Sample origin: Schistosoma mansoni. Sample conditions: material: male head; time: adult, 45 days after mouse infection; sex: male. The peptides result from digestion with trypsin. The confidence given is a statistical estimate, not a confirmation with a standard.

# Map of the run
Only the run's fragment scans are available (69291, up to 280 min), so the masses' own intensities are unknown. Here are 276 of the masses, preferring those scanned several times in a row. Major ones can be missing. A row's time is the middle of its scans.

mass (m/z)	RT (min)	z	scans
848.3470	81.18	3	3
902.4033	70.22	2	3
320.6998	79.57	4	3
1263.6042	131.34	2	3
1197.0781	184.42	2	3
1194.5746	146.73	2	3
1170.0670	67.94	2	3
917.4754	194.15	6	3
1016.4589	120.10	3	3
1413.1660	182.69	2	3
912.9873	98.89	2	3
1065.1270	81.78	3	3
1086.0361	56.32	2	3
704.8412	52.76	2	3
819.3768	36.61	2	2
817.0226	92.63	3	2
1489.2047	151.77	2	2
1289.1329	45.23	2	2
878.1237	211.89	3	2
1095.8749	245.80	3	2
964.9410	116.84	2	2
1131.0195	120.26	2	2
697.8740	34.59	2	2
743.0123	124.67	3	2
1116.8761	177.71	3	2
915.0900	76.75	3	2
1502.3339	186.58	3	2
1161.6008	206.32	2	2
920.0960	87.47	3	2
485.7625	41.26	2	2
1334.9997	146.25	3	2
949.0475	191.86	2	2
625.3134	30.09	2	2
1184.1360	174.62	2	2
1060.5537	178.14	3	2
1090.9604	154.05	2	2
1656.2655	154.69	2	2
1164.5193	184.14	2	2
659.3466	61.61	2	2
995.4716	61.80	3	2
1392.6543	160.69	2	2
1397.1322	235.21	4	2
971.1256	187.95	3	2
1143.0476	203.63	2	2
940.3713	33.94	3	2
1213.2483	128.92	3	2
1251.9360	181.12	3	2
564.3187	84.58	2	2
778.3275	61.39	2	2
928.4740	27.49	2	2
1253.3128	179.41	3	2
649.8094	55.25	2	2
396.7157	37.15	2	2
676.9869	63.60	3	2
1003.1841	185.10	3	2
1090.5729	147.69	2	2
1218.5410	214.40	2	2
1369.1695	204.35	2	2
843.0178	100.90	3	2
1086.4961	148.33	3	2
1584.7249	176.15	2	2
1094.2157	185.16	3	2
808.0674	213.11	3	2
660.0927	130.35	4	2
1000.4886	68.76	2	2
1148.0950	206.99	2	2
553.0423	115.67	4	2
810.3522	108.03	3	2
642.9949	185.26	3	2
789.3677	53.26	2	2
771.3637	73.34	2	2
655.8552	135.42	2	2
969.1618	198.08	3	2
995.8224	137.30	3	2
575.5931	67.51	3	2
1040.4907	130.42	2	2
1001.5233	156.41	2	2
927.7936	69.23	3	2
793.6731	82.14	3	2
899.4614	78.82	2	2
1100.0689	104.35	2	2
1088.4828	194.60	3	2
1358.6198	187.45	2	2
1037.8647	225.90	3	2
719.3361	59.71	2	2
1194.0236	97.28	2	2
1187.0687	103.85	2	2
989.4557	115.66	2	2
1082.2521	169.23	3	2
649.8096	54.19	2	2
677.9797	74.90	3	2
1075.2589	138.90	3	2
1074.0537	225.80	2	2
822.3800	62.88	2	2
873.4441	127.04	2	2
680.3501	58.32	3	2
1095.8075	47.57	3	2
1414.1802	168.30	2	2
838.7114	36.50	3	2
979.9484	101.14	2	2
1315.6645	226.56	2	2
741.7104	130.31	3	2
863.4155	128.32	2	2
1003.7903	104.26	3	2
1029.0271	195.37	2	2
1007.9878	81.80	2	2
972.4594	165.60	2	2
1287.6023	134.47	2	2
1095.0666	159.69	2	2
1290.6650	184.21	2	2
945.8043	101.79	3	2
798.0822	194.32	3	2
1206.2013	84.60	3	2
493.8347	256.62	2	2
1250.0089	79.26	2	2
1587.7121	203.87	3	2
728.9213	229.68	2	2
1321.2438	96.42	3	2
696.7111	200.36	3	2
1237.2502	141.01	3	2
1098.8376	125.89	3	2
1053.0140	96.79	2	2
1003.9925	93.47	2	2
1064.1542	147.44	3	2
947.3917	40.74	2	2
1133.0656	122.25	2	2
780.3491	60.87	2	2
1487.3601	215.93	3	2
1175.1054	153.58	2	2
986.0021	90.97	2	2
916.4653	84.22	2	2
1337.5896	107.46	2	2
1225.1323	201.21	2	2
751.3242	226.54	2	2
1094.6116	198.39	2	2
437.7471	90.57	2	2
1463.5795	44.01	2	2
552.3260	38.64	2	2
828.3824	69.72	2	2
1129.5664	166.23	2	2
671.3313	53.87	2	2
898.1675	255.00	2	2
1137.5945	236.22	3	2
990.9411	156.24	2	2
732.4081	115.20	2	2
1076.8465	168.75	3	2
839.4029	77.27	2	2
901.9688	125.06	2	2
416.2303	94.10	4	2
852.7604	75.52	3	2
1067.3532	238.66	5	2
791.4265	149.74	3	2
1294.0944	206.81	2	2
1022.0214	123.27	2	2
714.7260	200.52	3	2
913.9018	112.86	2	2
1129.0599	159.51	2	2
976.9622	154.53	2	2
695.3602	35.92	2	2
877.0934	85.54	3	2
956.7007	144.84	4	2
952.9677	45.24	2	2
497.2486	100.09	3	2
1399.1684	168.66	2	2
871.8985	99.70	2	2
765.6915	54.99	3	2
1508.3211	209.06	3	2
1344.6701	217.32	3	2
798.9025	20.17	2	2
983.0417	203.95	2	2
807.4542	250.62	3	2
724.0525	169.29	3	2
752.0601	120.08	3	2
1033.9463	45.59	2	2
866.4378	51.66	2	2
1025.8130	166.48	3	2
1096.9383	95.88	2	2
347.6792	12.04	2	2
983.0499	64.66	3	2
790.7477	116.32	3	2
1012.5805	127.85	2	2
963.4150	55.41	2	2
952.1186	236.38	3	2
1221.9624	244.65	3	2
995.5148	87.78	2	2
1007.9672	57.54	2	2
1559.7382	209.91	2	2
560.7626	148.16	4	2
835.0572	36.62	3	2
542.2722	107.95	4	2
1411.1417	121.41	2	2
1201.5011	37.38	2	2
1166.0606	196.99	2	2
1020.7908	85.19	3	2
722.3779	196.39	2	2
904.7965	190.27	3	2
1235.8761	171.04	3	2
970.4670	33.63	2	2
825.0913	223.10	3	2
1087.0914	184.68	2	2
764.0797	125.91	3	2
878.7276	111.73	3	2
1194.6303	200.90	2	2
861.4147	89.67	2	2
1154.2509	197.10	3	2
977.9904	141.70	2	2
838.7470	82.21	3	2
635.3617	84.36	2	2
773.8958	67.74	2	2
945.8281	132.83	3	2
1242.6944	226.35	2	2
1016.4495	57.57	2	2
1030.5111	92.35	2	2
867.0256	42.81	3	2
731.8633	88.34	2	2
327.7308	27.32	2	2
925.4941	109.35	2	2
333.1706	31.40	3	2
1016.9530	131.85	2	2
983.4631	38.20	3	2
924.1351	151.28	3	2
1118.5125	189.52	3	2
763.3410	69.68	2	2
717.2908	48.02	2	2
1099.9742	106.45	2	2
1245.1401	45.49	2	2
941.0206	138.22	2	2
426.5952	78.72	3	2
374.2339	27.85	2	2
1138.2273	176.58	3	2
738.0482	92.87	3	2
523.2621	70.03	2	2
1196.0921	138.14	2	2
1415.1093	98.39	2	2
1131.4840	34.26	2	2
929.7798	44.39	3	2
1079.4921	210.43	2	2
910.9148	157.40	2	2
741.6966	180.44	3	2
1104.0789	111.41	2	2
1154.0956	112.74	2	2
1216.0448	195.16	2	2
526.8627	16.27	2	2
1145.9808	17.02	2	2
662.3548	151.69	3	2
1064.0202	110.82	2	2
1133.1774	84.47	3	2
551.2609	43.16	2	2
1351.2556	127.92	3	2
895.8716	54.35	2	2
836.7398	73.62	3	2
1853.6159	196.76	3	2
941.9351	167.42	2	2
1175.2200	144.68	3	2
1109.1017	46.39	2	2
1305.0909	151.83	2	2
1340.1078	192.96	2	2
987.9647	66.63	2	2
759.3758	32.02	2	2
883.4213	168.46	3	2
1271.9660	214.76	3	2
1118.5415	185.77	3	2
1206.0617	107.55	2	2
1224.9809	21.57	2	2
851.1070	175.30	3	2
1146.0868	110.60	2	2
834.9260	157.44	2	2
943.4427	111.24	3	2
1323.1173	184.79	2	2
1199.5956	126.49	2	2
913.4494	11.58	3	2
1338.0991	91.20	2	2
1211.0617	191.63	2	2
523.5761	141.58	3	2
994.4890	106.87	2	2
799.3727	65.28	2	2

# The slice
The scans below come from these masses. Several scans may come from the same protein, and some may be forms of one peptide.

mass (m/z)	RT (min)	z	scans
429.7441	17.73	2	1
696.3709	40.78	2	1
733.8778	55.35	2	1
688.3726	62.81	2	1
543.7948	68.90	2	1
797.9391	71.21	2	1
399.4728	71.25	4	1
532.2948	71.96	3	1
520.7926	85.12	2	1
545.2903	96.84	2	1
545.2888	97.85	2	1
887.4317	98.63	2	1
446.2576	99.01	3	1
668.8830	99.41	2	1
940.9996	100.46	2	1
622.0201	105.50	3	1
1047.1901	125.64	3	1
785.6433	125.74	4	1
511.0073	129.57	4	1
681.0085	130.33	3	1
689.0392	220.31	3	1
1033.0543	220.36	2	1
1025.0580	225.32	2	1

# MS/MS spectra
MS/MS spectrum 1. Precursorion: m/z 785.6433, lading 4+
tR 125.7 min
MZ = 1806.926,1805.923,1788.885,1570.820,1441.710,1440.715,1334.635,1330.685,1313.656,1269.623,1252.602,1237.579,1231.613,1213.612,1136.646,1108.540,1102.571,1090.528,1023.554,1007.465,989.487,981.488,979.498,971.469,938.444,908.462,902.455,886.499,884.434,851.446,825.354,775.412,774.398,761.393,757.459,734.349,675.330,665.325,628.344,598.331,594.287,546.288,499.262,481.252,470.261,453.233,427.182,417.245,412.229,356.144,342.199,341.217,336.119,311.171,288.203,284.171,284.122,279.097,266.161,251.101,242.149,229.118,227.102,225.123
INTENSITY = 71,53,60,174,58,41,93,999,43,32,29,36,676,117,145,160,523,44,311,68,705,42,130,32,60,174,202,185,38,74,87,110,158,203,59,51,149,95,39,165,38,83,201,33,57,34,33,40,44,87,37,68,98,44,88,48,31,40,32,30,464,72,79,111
Peptide matches:
* VPNPDAAC(cam)LSLNKPITNPEEAFYVSAGHK | 99%
Source protein: Dolichyl-diphosphooligosaccharide--protein glycosyltransferase subunit 2 (G4LWX4)
What each peak is:
y2-H2O 266.16
int PDA 284.12
y2 284.17
b3 311.17
int PEE 356.14
y4 412.23
int PEEA 427.18
y5-H2O 481.25
y5 499.26
b6 594.29
y6 598.33
b7 665.33
y7 761.39
b8 825.35
y8 908.46
b9 938.44
y9 979.50
b10-H2O 1007.47
y10-H2O 1090.53
y10 1108.54
y11 1237.58
b12 1252.60
y12 1334.64
b17-NH3 1788.89
b17 1805.92
b17 M+1 1806.93
Apparently also in the isolation window: LQVELSQVEEEIR (2+), giving b2 242.15, y2 288.20, b3 341.22, y3 417.25, b4 470.26, y4 546.29, y5 675.33, y6 774.40, y7 902.46, y8 989.49, y9 1102.57, y10 1231.61, y11 1330.69

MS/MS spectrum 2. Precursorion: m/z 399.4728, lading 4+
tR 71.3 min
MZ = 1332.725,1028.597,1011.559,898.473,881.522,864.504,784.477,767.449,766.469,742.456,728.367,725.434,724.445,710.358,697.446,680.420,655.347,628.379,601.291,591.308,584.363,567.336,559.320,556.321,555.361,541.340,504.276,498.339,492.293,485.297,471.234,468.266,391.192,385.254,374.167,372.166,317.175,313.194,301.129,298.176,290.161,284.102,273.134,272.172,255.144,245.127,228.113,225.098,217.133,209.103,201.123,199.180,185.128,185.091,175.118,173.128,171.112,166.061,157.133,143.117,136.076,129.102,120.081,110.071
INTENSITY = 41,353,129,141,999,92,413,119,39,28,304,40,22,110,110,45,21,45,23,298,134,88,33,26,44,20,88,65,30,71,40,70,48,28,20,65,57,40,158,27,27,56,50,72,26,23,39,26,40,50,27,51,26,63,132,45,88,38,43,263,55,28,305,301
Peptide matches:
* VYHAILGIHSLSER | 99%
Source protein: Dolichyl-diphosphooligosaccharide--protein glycosyltransferase subunit 2 (G4LWX4)
What each peak is:
imm H 110.07
imm Y 136.08
y1 175.12
b2-H2O 245.13
int YHA 372.17
y3-NH3 374.17
y3 391.19
b4 471.23
y4 504.28
y5 591.31
y6-H2O 710.36
y6 728.37
y8 898.47
y9 1011.56
y12 1332.73

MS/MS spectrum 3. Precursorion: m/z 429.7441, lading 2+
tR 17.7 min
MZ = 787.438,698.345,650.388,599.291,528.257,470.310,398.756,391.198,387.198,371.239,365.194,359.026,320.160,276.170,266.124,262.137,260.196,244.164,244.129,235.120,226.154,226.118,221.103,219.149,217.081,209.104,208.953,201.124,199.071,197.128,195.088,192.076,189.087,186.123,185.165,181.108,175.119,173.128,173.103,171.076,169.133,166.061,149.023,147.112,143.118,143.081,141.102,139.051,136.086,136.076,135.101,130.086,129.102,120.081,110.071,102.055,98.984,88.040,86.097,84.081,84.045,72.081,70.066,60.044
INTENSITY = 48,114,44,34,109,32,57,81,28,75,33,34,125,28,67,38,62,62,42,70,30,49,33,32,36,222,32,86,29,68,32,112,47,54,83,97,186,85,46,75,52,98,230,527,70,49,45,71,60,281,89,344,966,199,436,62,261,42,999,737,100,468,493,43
Peptide matches:
* AHGVYAIK | 99%
Source protein: Dolichyl-diphosphooligosaccharide--protein glycosyltransferase subunit 2 (G4LWX4)
What each peak is:
imm V 72.08
imm K-NH3 84.08
imm L/I 86.10
imm H 110.07
y1-H2O 129.10
y1-NH3 130.09
imm Y 136.08
y1 147.11
a2 181.11
int HG 195.09
b2 209.10
y2 260.20
b3 266.12
int GVY 320.16
b4 365.19
int GVYA 391.20
b5 528.26
b6 599.29
y6 650.39
y7 787.44

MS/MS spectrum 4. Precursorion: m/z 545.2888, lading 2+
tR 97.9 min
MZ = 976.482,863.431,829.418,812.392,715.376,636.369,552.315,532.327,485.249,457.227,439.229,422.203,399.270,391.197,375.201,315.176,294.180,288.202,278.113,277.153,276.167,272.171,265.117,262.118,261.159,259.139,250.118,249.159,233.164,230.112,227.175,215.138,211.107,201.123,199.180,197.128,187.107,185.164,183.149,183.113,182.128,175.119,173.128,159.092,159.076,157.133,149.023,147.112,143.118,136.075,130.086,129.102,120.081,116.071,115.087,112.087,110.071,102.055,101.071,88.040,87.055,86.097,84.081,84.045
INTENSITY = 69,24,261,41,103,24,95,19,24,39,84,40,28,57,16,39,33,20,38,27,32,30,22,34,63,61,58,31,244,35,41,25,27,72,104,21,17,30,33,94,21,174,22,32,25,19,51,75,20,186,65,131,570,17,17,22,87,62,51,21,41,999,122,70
Peptide matches:
* LFNYLYTR | 99%
Source protein: Dolichyl-diphosphooligosaccharide--protein glycosyltransferase subunit 2 (G4LWX4)
What each peak is:
imm L/I 86.10
imm N 87.06
imm R-NH3 112.09
imm F 120.08
imm Y 136.08
y1 175.12
a2 233.16
int YL-CO 249.16
int NY-CO 250.12
y2-NH3 259.14
b2 261.16
int FN 262.12
int YT 265.12
y2 276.17
int YL 277.15
int NY 278.11
b3 375.20
int NYL 391.20
y3-NH3 422.20
y3 439.23
y4 552.32
y5 715.38
y6-NH3 812.39
y6 829.42
y7 976.48

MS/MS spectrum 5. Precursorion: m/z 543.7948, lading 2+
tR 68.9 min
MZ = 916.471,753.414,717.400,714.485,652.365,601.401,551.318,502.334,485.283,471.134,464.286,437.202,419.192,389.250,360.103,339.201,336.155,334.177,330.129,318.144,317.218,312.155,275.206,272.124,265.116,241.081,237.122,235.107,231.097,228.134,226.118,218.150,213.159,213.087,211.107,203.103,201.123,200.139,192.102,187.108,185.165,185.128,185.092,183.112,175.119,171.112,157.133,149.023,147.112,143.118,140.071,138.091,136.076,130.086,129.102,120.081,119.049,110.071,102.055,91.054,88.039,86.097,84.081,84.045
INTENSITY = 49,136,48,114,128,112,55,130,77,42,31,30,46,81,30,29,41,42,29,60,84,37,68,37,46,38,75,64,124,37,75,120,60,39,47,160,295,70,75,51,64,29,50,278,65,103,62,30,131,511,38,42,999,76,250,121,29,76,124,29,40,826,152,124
Peptide matches:
* GLYTTSFVAK | 99%
Source protein: Dolichyl-diphosphooligosaccharide--protein glycosyltransferase subunit 2 (G4LWX4)
What each peak is:
imm K-NH3 84.08
imm L/I 86.10
imm F 120.08
y1-H2O 129.10
y1-NH3 130.09
imm Y 136.08
a2 143.12
y1 147.11
b2 171.11
int TT-H2O 185.09
y2-H2O 200.14
y2-NH3 201.12
int TT 203.10
y2 218.15
int SF 235.11
int YT-CO 237.12
int YT 265.12
y3 317.22
int TSF-H2O 318.14
b3 334.18
int TSF 336.16
int TTSF 437.20
y4 464.29
y5 551.32
y6 652.37
y7 753.41
y8 916.47

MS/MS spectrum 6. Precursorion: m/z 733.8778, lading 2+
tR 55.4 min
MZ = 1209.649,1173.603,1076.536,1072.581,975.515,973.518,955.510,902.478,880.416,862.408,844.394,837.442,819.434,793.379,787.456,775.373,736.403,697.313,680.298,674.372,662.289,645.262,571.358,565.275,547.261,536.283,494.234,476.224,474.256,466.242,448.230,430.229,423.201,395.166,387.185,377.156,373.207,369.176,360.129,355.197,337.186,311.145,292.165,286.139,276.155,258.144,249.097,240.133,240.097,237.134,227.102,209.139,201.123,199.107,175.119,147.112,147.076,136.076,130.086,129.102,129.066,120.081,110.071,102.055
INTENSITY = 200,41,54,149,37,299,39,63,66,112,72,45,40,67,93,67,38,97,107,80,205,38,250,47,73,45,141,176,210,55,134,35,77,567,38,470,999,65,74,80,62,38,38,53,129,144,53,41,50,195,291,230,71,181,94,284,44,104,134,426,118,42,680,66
Peptide matches:
* EQHVADISLTPEK | 99%
Source protein: Dolichyl-diphosphooligosaccharide--protein glycosyltransferase subunit 2 (G4LWX4)
What each peak is:
a1 102.06
imm H 110.07
y1-H2O 129.10
y1-NH3 130.09
y1 147.11
int TP 199.11
int IS 201.12
int HV-CO 209.14
int PE 227.10
int HV 237.13
b2-H2O 240.10
y2-H2O 258.14
y2 276.16
int VAD 286.14
y3-H2O 355.20
y3 373.21
b3-H2O 377.16
int ADIS 387.19
b3 395.17
int HVAD 423.20
a4 466.24
y4 474.26
b4-H2O 476.22
b4 494.23
b5-H2O 547.26
b5 565.28
b6-H2O 662.29
y6 674.37
b6 680.30
b7-H2O 775.37
y7 787.46
b7 793.38
b8-H2O 862.41
b8 880.42
y8 902.48
y9-H2O 955.51
y9 973.52
y10 1072.58
b10-H2O 1076.54
b11-H2O 1173.60
y11 1209.65

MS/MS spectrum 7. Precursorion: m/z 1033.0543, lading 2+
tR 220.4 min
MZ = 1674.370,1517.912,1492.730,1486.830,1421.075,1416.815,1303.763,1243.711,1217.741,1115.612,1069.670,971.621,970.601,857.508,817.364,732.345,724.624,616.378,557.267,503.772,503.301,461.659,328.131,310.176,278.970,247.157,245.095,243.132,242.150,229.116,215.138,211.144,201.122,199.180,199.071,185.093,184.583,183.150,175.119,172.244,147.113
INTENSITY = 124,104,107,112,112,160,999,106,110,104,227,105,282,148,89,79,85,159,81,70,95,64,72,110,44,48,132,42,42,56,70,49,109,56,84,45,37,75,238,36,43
Peptide matches:
* DTSPM(ox)TLSFVLQILSQLR | 90%
Source protein: Dolichyl-diphosphooligosaccharide--protein glycosyltransferase subunit 2 (G4LWX4)
What each peak is:
y1 175.12
int SP 185.09
b2-H2O 199.07
int LS 201.12
int TL 215.14
int LQ 242.15
int PM(ox) 245.10
y4 503.30
y5 616.38
y7 857.51
y8 970.60
y9 1069.67
y11 1303.76
y13 1517.91

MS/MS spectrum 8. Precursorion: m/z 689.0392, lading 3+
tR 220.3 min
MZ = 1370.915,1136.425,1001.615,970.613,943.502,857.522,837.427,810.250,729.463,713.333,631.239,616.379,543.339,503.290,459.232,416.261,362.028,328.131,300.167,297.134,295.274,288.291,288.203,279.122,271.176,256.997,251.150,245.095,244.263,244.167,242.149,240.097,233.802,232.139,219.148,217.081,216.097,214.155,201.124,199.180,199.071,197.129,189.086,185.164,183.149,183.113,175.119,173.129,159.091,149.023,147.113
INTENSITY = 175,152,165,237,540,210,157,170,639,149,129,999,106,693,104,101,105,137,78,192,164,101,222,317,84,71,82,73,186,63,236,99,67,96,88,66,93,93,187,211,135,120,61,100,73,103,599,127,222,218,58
Same neutral mass as scan 7, in a different charge state and at about the same time. Recurring here: that scan's y1, y4, y5, y7 and y8.
Peptide matches:
* DTSPM(ox)TLSFVLQILSQLR | 99%
Source protein: Dolichyl-diphosphooligosaccharide--protein glycosyltransferase subunit 2 (G4LWX4)
What each peak is:
int LS-CO 173.13
y1 175.12
int LS-H2O 183.11
a2 189.09
b2-H2O 199.07
int LS 201.12
int LQ-CO 214.16
int SQ 216.10
b2 217.08
int LQ 242.15
int PM(ox) 245.10
y2-NH3 271.18
y2 288.20
y3 416.26
y4 503.29
y5 616.38
b6-H2O 631.24
y6 729.46
y7 857.52
y8 970.61

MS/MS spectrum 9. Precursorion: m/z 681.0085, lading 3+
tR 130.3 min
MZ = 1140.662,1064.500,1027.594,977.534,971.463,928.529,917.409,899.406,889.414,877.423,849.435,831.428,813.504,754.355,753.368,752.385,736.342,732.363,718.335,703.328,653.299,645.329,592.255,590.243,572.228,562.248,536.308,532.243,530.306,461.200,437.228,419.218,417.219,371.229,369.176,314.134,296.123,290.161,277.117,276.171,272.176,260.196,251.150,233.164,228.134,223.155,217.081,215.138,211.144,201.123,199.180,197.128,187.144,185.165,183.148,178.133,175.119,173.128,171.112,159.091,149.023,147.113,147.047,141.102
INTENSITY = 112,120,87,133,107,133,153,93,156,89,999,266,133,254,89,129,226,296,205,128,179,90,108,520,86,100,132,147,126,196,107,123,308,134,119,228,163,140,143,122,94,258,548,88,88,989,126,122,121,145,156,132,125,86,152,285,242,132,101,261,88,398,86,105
Peptide matches:
* HIWTDTYFKPSEFEIK | 99%
Source protein: Dolichyl-diphosphooligosaccharide--protein glycosyltransferase subunit 2 (G4LWX4)
What each peak is:
y1 147.11
imm W 159.09
int TD 217.08
a2 223.16
b2 251.15
y2 260.20
int FK 276.17
int EF 277.12
int PSE-H2O 296.12
int PSE 314.13
y3-H2O 371.23
b3-H2O 419.22
b3 437.23
int PSEF 461.20
y4 536.31
int PSEFE 590.24
b10++ 645.33
b5 653.30
int PSEFEI 703.33
b6-H2O 736.34
y6 752.39
b12++ 753.37
b6 754.36
y7-H2O 831.43
y7 849.44
a7 889.41
b7-H2O 899.41
b7 917.41
y8 977.53
b8 1064.50

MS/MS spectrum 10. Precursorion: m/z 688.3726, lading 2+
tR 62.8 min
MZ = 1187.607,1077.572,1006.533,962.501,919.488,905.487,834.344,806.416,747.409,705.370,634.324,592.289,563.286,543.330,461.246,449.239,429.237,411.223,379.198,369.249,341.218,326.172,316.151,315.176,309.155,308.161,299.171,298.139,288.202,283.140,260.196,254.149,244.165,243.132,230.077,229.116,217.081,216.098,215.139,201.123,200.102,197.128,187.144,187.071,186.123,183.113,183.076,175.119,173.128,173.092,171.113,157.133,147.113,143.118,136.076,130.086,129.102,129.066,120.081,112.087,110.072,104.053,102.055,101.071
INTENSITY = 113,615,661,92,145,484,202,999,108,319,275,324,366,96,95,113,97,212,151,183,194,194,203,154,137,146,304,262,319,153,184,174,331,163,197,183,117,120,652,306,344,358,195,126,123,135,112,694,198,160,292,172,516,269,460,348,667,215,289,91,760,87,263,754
Peptide matches:
* VAQATVTIMNTAR | 99%
Source protein: Dolichyl-diphosphooligosaccharide--protein glycosyltransferase subunit 2 (G4LWX4)
What each peak is:
imm Q 101.07
imm M 104.05
imm R-NH3 112.09
a2 143.12
b2 171.11
y1 175.12
b3 299.17
y4 461.25
y5 592.29
y6 705.37
y7 806.42
y8 905.49
y9 1006.53
y10 1077.57

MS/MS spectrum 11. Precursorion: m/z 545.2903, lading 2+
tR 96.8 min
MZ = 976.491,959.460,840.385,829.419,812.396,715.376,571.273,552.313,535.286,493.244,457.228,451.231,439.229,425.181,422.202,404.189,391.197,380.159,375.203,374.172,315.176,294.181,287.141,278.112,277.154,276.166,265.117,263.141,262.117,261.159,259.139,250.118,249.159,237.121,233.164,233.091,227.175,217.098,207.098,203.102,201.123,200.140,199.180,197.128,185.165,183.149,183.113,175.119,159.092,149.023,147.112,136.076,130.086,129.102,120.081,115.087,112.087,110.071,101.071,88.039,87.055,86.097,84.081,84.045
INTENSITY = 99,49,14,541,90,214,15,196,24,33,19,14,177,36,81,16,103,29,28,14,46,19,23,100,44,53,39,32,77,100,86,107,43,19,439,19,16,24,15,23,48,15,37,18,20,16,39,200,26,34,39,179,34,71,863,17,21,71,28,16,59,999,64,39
Same precursor as scan 4. The peaks in common include that scan's b3, y1, y2, y3, y4, y5, y6 and y7.
Peptide matches:
* LFNYLYTR | 99%
Source protein: Dolichyl-diphosphooligosaccharide--protein glycosyltransferase subunit 2 (G4LWX4)
What each peak is:
imm L/I 86.10
imm N 87.06
imm R-NH3 112.09
imm F 120.08
imm Y 136.08
y1 175.12
a2 233.16
int YT-CO 237.12
int YL-CO 249.16
int NY-CO 250.12
y2-NH3 259.14
b2 261.16
int FN 262.12
int YT 265.12
y2 276.17
int YL 277.15
int NY 278.11
b3 375.20
int NYL 391.20
y3-NH3 422.20
int FNY 425.18
y3 439.23
y4-NH3 535.29
y4 552.31
y5 715.38
y6-NH3 812.40
y6 829.42
y7-NH3 959.46
y7 976.49

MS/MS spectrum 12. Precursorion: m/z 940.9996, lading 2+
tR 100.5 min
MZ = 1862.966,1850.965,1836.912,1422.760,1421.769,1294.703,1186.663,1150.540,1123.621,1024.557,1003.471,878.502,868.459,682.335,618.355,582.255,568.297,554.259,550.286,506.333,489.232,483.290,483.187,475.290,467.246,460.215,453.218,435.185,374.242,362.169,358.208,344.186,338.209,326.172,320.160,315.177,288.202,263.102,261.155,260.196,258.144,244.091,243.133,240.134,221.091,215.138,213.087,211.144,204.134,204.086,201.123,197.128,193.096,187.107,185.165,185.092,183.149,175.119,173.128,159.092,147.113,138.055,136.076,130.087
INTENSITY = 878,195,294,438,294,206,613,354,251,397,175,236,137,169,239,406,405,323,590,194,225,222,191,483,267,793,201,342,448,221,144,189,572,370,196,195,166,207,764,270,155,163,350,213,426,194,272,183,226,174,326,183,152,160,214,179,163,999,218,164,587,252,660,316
Peptide matches:
* SRTDQSNTLFIGSISVR | 75%
Source protein: Dolichyl-diphosphooligosaccharide--protein glycosyltransferase subunit 2 (G4LWX4), if the peptide is right
What each peak is:
y1 175.12
y3-NH3 344.19
b4 460.22
y6 618.36
y8 878.50
b9 1003.47
b10 1150.54
y13 1421.77
y13 M+1 1422.76

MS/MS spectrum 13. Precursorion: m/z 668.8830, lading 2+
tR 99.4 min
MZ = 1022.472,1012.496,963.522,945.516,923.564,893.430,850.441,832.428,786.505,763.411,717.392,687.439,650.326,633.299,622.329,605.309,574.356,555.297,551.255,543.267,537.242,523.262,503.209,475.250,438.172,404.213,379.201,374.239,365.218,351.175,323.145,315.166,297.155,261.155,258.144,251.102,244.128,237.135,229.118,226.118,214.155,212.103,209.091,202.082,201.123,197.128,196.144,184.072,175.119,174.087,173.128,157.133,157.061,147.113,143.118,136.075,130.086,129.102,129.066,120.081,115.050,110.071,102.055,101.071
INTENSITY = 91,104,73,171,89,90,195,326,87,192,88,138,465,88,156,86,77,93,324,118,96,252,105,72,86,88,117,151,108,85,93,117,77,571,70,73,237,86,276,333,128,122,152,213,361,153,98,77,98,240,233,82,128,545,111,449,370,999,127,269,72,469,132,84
Peptide matches:
* IDANHVLSIINK | 99%
Source protein: Dolichyl-diphosphooligosaccharide--protein glycosyltransferase subunit 2 (G4LWX4)
What each peak is:
imm H 110.07
y1-H2O 129.10
y1-NH3 130.09
y1 147.11
a2 201.12
b2 229.12
int HV 237.14
y2-NH3 244.13
y2 261.16
int ANH 323.15
int NHV 351.18
y3 374.24
int DANH 438.17
a5 523.26
b5 551.26
y5 574.36
a6 622.33
b6-NH3 633.30
b6 650.33
y6 687.44
b7 763.41
y7 786.51
b8-H2O 832.43
b8 850.44
y8 923.56
b9-H2O 945.52
b9 963.52

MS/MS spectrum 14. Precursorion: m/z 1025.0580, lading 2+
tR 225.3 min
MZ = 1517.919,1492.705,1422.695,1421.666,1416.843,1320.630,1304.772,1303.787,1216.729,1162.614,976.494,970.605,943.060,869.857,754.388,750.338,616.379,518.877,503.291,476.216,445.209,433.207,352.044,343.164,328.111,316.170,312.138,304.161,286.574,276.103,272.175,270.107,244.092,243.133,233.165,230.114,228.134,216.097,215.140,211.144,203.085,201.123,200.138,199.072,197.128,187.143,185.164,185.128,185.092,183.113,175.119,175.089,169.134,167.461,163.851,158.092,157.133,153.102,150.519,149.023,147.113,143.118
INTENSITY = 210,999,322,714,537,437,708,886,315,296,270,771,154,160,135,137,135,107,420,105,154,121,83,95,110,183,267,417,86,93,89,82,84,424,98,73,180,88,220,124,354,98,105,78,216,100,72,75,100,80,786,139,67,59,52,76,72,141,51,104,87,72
Relative to scan 7, the neutral mass is about 15.99 Da lighter. Shared peaks include that scan's y1, y4, y5, y8, y11 and y13.
Peptide matches:
* DTSPMTLSFVLQILSQLR | 99%
Source protein: Dolichyl-diphosphooligosaccharide--protein glycosyltransferase subunit 2 (G4LWX4)
What each peak is:
y1-NH3 158.09
y1 175.12
b2-H2O 199.07
y4 503.29
y5 616.38
y8 970.61
y10 1216.73
y11 1303.79
b12 1320.63
y12 1416.84
y13 1517.92
Apparently also in the isolation window: AMIEIATNTETELTVEER (2+), giving b2 203.09, y2 304.16, b3 316.17, y3 433.21, b4 445.21, y8 976.49, y12 1421.67, y13 1492.71

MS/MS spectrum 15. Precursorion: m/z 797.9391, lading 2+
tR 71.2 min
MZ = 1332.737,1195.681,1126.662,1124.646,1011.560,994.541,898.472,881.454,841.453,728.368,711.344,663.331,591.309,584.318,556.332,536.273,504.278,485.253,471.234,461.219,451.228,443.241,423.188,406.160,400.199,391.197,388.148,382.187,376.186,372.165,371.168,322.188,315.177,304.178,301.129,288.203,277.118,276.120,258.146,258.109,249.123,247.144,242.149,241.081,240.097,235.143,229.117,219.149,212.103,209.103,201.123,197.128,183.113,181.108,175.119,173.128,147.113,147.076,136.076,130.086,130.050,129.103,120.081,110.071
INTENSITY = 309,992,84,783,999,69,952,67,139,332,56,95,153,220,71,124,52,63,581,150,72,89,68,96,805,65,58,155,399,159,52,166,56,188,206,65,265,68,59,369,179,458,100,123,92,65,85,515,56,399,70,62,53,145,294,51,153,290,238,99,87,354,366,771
The same neutral mass as scan 2, in a different charge state and at about the same time. The peaks in common include that scan's y1, y3, y4, y5, y6, y8, y9 and y12.
Peptide matches:
* VYHAILGIHSLSER | 99%
Source protein: Dolichyl-diphosphooligosaccharide--protein glycosyltransferase subunit 2 (G4LWX4)
What each peak is:
imm H 110.07
imm Y 136.08
int SL-CO 173.13
y1 175.12
int HA-CO 181.11
int SL-H2O 183.11
int SL 201.12
int HA 209.10
a2 235.14
int YH 301.13
int HAI 322.19
int YHA 372.17
b3-H2O 382.19
y3 391.20
b3 400.20
a4 443.24
b4 471.23
int YHAI 485.25
y4 504.28
b5 584.32
y5 591.31
y6-NH3 711.34
y6 728.37
y7 841.45
y8-NH3 881.45
y8 898.47
y9-NH3 994.54
y9 1011.56
y10 1124.65
y11 1195.68
y12 1332.74

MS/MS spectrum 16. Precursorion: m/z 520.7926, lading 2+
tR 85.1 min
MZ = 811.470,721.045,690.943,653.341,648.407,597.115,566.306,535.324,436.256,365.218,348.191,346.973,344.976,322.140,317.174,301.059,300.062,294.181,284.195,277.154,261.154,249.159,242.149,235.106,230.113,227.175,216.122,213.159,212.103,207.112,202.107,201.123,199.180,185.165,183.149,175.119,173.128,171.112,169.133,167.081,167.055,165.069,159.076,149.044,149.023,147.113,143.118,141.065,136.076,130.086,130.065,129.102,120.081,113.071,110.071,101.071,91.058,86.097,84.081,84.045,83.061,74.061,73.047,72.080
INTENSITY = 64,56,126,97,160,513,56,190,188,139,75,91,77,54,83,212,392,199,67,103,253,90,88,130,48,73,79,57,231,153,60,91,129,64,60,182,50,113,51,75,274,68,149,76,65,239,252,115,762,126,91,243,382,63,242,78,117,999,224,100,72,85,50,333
Peptide matches:
* ASAYLVAAFK | 99%
Source protein: Dolichyl-diphosphooligosaccharide--protein glycosyltransferase subunit 2 (G4LWX4)
What each peak is:
imm V 72.08
imm K-NH3 84.08
imm L/I 86.10
imm F 120.08
y1-H2O 129.10
y1-NH3 130.09
imm Y 136.08
b2-H2O 141.07
int VA-CO 143.12
y1 147.11
b2 159.08
int VA 171.11
int LV-CO 185.17
int AY-CO 207.11
b3-H2O 212.10
int LV 213.16
b3 230.11
int AY 235.11
int VAA 242.15
y2-NH3 277.15
int LVA 284.20
y2 294.18
int SAY 322.14
y3-NH3 348.19
y3 365.22
y4 436.26
y5 535.32
y6 648.41
y7 811.47

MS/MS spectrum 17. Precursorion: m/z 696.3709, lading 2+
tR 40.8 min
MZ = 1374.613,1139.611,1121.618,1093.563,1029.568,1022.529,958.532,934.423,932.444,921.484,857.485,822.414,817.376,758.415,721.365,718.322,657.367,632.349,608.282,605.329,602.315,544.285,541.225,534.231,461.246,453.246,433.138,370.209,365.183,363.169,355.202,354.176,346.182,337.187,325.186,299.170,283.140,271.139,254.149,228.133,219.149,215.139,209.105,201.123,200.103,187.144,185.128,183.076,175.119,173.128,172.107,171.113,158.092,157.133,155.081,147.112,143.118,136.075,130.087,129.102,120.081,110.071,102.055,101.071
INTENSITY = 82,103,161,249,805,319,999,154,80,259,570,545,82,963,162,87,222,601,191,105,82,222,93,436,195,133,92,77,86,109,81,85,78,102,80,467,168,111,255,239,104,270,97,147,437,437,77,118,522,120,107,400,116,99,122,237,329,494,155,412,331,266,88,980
Relative to scan 10, the neutral mass is about 16.00 Da heavier. Recurring here: that scan's b2, b3, y1 and y4. Moved by the same mass: that scan's y5 to 608.28, y6 to 721.37, y7 to 822.41, y8 to 921.48, y9 to 1022.53.
Peptide matches:
* VAQATVTIM(ox)NTAR | 99%
Source protein: Dolichyl-diphosphooligosaccharide--protein glycosyltransferase subunit 2 (G4LWX4)
What each peak is:
imm Q 101.07
a2 143.12
y1-NH3 158.09
b2 171.11
y1 175.12
int AQA 271.14
b3 299.17
b4 370.21
b5-H2O 453.25
y4 461.25
y5-CH4SO 544.29
y11-H2O++ 602.32
y5 608.28
y6-CH4SO 657.37
y6 721.37
y7-CH4SO 758.42
y7 822.41
y8-CH4SO 857.49
y8 921.48
y9-CH4SO 958.53
y9 1022.53
y10-CH4SO 1029.57
y10 1093.56

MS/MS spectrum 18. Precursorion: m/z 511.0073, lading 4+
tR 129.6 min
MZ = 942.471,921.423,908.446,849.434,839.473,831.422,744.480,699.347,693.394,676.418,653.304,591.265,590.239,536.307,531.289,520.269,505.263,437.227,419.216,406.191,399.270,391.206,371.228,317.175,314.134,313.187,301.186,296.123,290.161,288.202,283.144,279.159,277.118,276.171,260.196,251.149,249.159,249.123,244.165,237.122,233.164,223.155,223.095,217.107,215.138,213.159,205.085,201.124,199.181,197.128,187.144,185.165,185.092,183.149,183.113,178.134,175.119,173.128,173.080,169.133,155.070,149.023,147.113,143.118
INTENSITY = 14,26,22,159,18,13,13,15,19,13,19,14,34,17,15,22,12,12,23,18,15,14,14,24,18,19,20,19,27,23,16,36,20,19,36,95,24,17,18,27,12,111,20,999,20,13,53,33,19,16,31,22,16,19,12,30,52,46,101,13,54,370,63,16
The same neutral mass as scan 9, in a different charge state. The peaks in common include that scan's b2, b3, b5, y1, y2, y4 and y7.
Peptide matches:
* HIWTDTYFKPSEFEIK | 90%
Source protein: Dolichyl-diphosphooligosaccharide--protein glycosyltransferase subunit 2 (G4LWX4)
What each peak is:
y1 147.11
a2 223.16
b2 251.15
y2 260.20
y3-H2O 371.23
b3-H2O 419.22
b3 437.23
b4-H2O 520.27
y4 536.31
b5 653.30
y7-H2O 831.42
y7 849.43

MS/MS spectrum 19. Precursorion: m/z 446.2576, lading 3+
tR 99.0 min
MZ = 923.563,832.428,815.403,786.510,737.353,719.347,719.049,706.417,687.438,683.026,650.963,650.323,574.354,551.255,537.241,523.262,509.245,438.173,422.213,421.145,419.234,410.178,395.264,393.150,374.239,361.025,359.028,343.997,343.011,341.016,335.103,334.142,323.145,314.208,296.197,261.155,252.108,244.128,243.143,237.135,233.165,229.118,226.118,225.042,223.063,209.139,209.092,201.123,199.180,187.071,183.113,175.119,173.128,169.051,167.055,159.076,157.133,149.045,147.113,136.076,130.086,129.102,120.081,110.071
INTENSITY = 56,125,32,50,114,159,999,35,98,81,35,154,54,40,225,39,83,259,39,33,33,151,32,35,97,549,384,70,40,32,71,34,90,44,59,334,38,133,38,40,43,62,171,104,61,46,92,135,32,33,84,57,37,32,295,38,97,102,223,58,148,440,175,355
Same neutral mass as scan 13, in a different charge state and at about the same time. The peaks in common include scan 13's b6, y1, y2, y3, y5, y6, y7 and y8.
Peptide matches:
* IDANHVLSIINK | 99%
Source protein: Dolichyl-diphosphooligosaccharide--protein glycosyltransferase subunit 2 (G4LWX4)
What each peak is:
imm H 110.07
y1-H2O 129.10
y1-NH3 130.09
y1 147.11
a2 201.12
b2 229.12
y2-H2O 243.14
y2-NH3 244.13
y2 261.16
int LSI-H2O 296.20
int LSI 314.21
int ANH 323.15
y3 374.24
int ANHV 422.21
int DANH 438.17
a5 523.26
b5 551.26
y5 574.35
b6 650.32
y6 687.44
y7 786.51
b8-H2O 832.43
y8 923.56

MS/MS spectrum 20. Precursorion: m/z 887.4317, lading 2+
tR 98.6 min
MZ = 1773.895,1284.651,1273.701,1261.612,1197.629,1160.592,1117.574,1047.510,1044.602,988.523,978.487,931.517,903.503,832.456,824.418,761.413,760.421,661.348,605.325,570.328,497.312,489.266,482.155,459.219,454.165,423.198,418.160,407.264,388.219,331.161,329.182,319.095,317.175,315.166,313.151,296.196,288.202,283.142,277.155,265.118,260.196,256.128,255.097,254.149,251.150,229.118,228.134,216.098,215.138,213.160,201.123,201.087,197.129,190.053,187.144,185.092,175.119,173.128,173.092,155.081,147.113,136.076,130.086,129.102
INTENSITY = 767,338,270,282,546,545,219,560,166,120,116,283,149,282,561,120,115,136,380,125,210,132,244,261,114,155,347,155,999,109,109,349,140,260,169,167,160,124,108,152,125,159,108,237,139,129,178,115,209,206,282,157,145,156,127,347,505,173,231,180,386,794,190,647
Peptide matches:
* TTAGYYELDVTATPGSK | 99%
Source protein: Dolichyl-diphosphooligosaccharide--protein glycosyltransferase subunit 2 (G4LWX4)
What each peak is:
y1-H2O 129.10
y1-NH3 130.09
imm Y 136.08
y1 147.11
b2-H2O 185.09
b3-H2O 256.13
b4-H2O 313.15
b4 331.16
y4 388.22
y5 489.27
y7 661.35
y8 760.42
y10 988.52
y11 1117.57
Apparently also in the isolation window: ATVTGATQLVNISQAATK (2+), giving b2 173.09, y6 605.33, y8 832.46, y9 931.52, y10 1044.60, y12 1273.70

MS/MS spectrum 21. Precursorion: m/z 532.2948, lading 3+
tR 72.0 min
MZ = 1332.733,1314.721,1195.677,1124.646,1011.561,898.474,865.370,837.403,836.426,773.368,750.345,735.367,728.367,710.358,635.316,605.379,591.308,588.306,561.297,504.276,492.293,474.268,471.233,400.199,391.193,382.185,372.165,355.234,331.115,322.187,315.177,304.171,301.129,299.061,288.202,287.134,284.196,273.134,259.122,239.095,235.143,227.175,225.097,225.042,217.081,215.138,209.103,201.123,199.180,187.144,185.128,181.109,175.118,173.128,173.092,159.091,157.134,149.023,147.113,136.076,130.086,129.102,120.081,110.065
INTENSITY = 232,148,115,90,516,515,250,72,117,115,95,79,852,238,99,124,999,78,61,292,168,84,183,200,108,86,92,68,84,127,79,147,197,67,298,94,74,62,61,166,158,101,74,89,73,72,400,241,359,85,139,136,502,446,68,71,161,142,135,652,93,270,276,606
Same neutral mass as scan 2, at another charge. Recurring here: that scan's y1, y3, y4, y5, y6, y8, y9 and y12.
Peptide matches:
* VYHAILGIHSLSER | 99%
Source protein: Dolichyl-diphosphooligosaccharide--protein glycosyltransferase subunit 2 (G4LWX4)
What each peak is:
imm Y 136.08
int AI-CO 157.13
int SL-CO 173.13
y1 175.12
int HA-CO 181.11
int AI 185.13
int IL-CO 199.18
int SL 201.12
int HA 209.10
int SE 217.08
int HS 225.10
int IL 227.18
a2 235.14
int YH-CO 273.13
int ILG 284.20
y2-NH3 287.13
int YH 301.13
int HAI 322.19
int AILG 355.23
int YHA 372.17
b3-H2O 382.19
y3 391.19
b3 400.20
b4 471.23
y4 504.28
y5 591.31
y6-H2O 710.36
y6 728.37
y8 898.47
y9 1011.56
y10 1124.65
y11 1195.68
y12-H2O 1314.72
y12 1332.73

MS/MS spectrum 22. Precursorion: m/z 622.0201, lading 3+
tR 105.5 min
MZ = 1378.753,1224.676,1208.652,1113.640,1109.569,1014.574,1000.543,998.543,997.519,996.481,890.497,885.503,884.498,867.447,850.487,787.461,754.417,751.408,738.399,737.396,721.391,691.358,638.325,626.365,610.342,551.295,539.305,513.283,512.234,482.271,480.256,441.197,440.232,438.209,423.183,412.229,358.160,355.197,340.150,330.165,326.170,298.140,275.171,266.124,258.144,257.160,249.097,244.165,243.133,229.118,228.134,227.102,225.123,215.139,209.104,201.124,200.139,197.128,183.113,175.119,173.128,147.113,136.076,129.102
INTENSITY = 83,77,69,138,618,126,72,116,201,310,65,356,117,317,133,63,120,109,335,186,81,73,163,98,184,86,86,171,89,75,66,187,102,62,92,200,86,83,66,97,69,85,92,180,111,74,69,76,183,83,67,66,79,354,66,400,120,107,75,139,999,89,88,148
Peptide matches:
* ISLTAHQVFIQLTHQK | 99%
Source protein: Dolichyl-diphosphooligosaccharide--protein glycosyltransferase subunit 2 (G4LWX4)
What each peak is:
y1-H2O 129.10
y1 147.11
a2 173.13
b2-H2O 183.11
b2 201.12
y2-H2O 257.16
y2-NH3 258.14
y2 275.17
y3 412.23
int TAHQ 438.21
int QLTH 480.26
y4 513.28
y5 626.37
y6-NH3 737.40
b7 751.41
y6 754.42
b8 850.49
y8 1014.57
y9 1113.64
y10-NH3 1224.68
y11 1378.75

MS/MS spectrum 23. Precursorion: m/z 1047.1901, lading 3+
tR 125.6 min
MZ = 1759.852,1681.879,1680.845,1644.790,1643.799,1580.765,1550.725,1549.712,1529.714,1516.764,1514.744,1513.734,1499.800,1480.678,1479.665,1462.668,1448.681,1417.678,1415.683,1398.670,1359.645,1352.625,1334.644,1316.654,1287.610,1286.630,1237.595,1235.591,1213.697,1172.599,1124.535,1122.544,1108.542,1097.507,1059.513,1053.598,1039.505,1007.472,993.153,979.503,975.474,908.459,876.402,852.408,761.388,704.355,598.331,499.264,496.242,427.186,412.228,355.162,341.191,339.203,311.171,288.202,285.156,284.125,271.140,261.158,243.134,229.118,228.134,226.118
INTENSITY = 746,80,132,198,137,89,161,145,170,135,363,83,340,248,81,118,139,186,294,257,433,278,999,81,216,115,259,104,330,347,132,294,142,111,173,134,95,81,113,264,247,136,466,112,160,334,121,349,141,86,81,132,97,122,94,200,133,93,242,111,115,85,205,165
Same neutral mass as scan 1, in a different charge state and at about the same time. Recurring here: scan 1's y5, y6, y7, y8, y9, y10, y11 and y12.
Peptide matches:
* VPNPDAAC(cam)LSLNKPITNPEEAFYVSAGHK | 99%
Source protein: Dolichyl-diphosphooligosaccharide--protein glycosyltransferase subunit 2 (G4LWX4)
What each peak is:
int PDA 284.13
b3 311.17
y3 341.19
int PDAA 355.16
y4 412.23
int PEEA 427.19
y5 499.26
y6 598.33
y7 761.39
y8 908.46
y9 979.50
b10-H2O 1007.47
y10 1108.54
b12-NH3 1235.59
y11 1237.60
y12 1334.64
y13 1448.68
y14 1549.71
y14 M+1 1550.73
y15-H2O 1644.79
y16 1759.85

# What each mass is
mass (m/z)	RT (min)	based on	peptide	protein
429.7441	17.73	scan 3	AHGVYAIK	Dolichyl-diphosphooligosaccharide--protein glycosyltransferase subunit 2 (G4LWX4)
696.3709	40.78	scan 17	VAQATVTIM(ox)NTAR	Dolichyl-diphosphooligosaccharide--protein glycosyltransferase subunit 2 (G4LWX4)
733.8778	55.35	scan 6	EQHVADISLTPEK	Dolichyl-diphosphooligosaccharide--protein glycosyltransferase subunit 2 (G4LWX4)
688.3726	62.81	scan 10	VAQATVTIMNTAR	Dolichyl-diphosphooligosaccharide--protein glycosyltransferase subunit 2 (G4LWX4)
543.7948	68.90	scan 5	GLYTTSFVAK	Dolichyl-diphosphooligosaccharide--protein glycosyltransferase subunit 2 (G4LWX4)
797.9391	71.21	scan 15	VYHAILGIHSLSER	Dolichyl-diphosphooligosaccharide--protein glycosyltransferase subunit 2 (G4LWX4)
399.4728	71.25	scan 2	VYHAILGIHSLSER	Dolichyl-diphosphooligosaccharide--protein glycosyltransferase subunit 2 (G4LWX4)
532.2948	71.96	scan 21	VYHAILGIHSLSER	Dolichyl-diphosphooligosaccharide--protein glycosyltransferase subunit 2 (G4LWX4)
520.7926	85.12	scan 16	ASAYLVAAFK	Dolichyl-diphosphooligosaccharide--protein glycosyltransferase subunit 2 (G4LWX4)
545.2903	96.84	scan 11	LFNYLYTR	Dolichyl-diphosphooligosaccharide--protein glycosyltransferase subunit 2 (G4LWX4)
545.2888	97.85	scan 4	LFNYLYTR	Dolichyl-diphosphooligosaccharide--protein glycosyltransferase subunit 2 (G4LWX4)
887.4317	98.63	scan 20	TTAGYYELDVTATPGSK	Dolichyl-diphosphooligosaccharide--protein glycosyltransferase subunit 2 (G4LWX4)
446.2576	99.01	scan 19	IDANHVLSIINK	Dolichyl-diphosphooligosaccharide--protein glycosyltransferase subunit 2 (G4LWX4)
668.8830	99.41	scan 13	IDANHVLSIINK	Dolichyl-diphosphooligosaccharide--protein glycosyltransferase subunit 2 (G4LWX4)
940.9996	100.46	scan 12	SRTDQSNTLFIGSISVR (uncertain)	Dolichyl-diphosphooligosaccharide--protein glycosyltransferase subunit 2 (G4LWX4), if the peptide is right
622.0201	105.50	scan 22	ISLTAHQVFIQLTHQK	Dolichyl-diphosphooligosaccharide--protein glycosyltransferase subunit 2 (G4LWX4)
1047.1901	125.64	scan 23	VPNPDAAC(cam)LSLNKPITNPEEAFYVSAGHK	Dolichyl-diphosphooligosaccharide--protein glycosyltransferase subunit 2 (G4LWX4)
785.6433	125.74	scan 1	VPNPDAAC(cam)LSLNKPITNPEEAFYVSAGHK	Dolichyl-diphosphooligosaccharide--protein glycosyltransferase subunit 2 (G4LWX4)
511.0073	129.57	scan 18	HIWTDTYFKPSEFEIK	Dolichyl-diphosphooligosaccharide--protein glycosyltransferase subunit 2 (G4LWX4)
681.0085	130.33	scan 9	HIWTDTYFKPSEFEIK	Dolichyl-diphosphooligosaccharide--protein glycosyltransferase subunit 2 (G4LWX4)
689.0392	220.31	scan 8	DTSPM(ox)TLSFVLQILSQLR	Dolichyl-diphosphooligosaccharide--protein glycosyltransferase subunit 2 (G4LWX4)
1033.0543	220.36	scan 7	DTSPM(ox)TLSFVLQILSQLR	Dolichyl-diphosphooligosaccharide--protein glycosyltransferase subunit 2 (G4LWX4)
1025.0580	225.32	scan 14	DTSPMTLSFVLQILSQLR	Dolichyl-diphosphooligosaccharide--protein glycosyltransferase subunit 2 (G4LWX4)

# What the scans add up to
- Scans 1, 2, 3, 4, 5, 6, 7, 8, 9, 10, 11, 13, 14, 15, 16, 17, 18, 19, 20, 21, 22 and 23: 13 peptides of Dolichyl-diphosphooligosaccharide--protein glycosyltransferase subunit 2 (G4LWX4). These scans cover residues 58-100, 145-156, 161-178, 211-220, 243-250, 258-267, 313-336, 372-388, 414-439 and 470-485 of its 721 residues. Scan 12 may belong here too.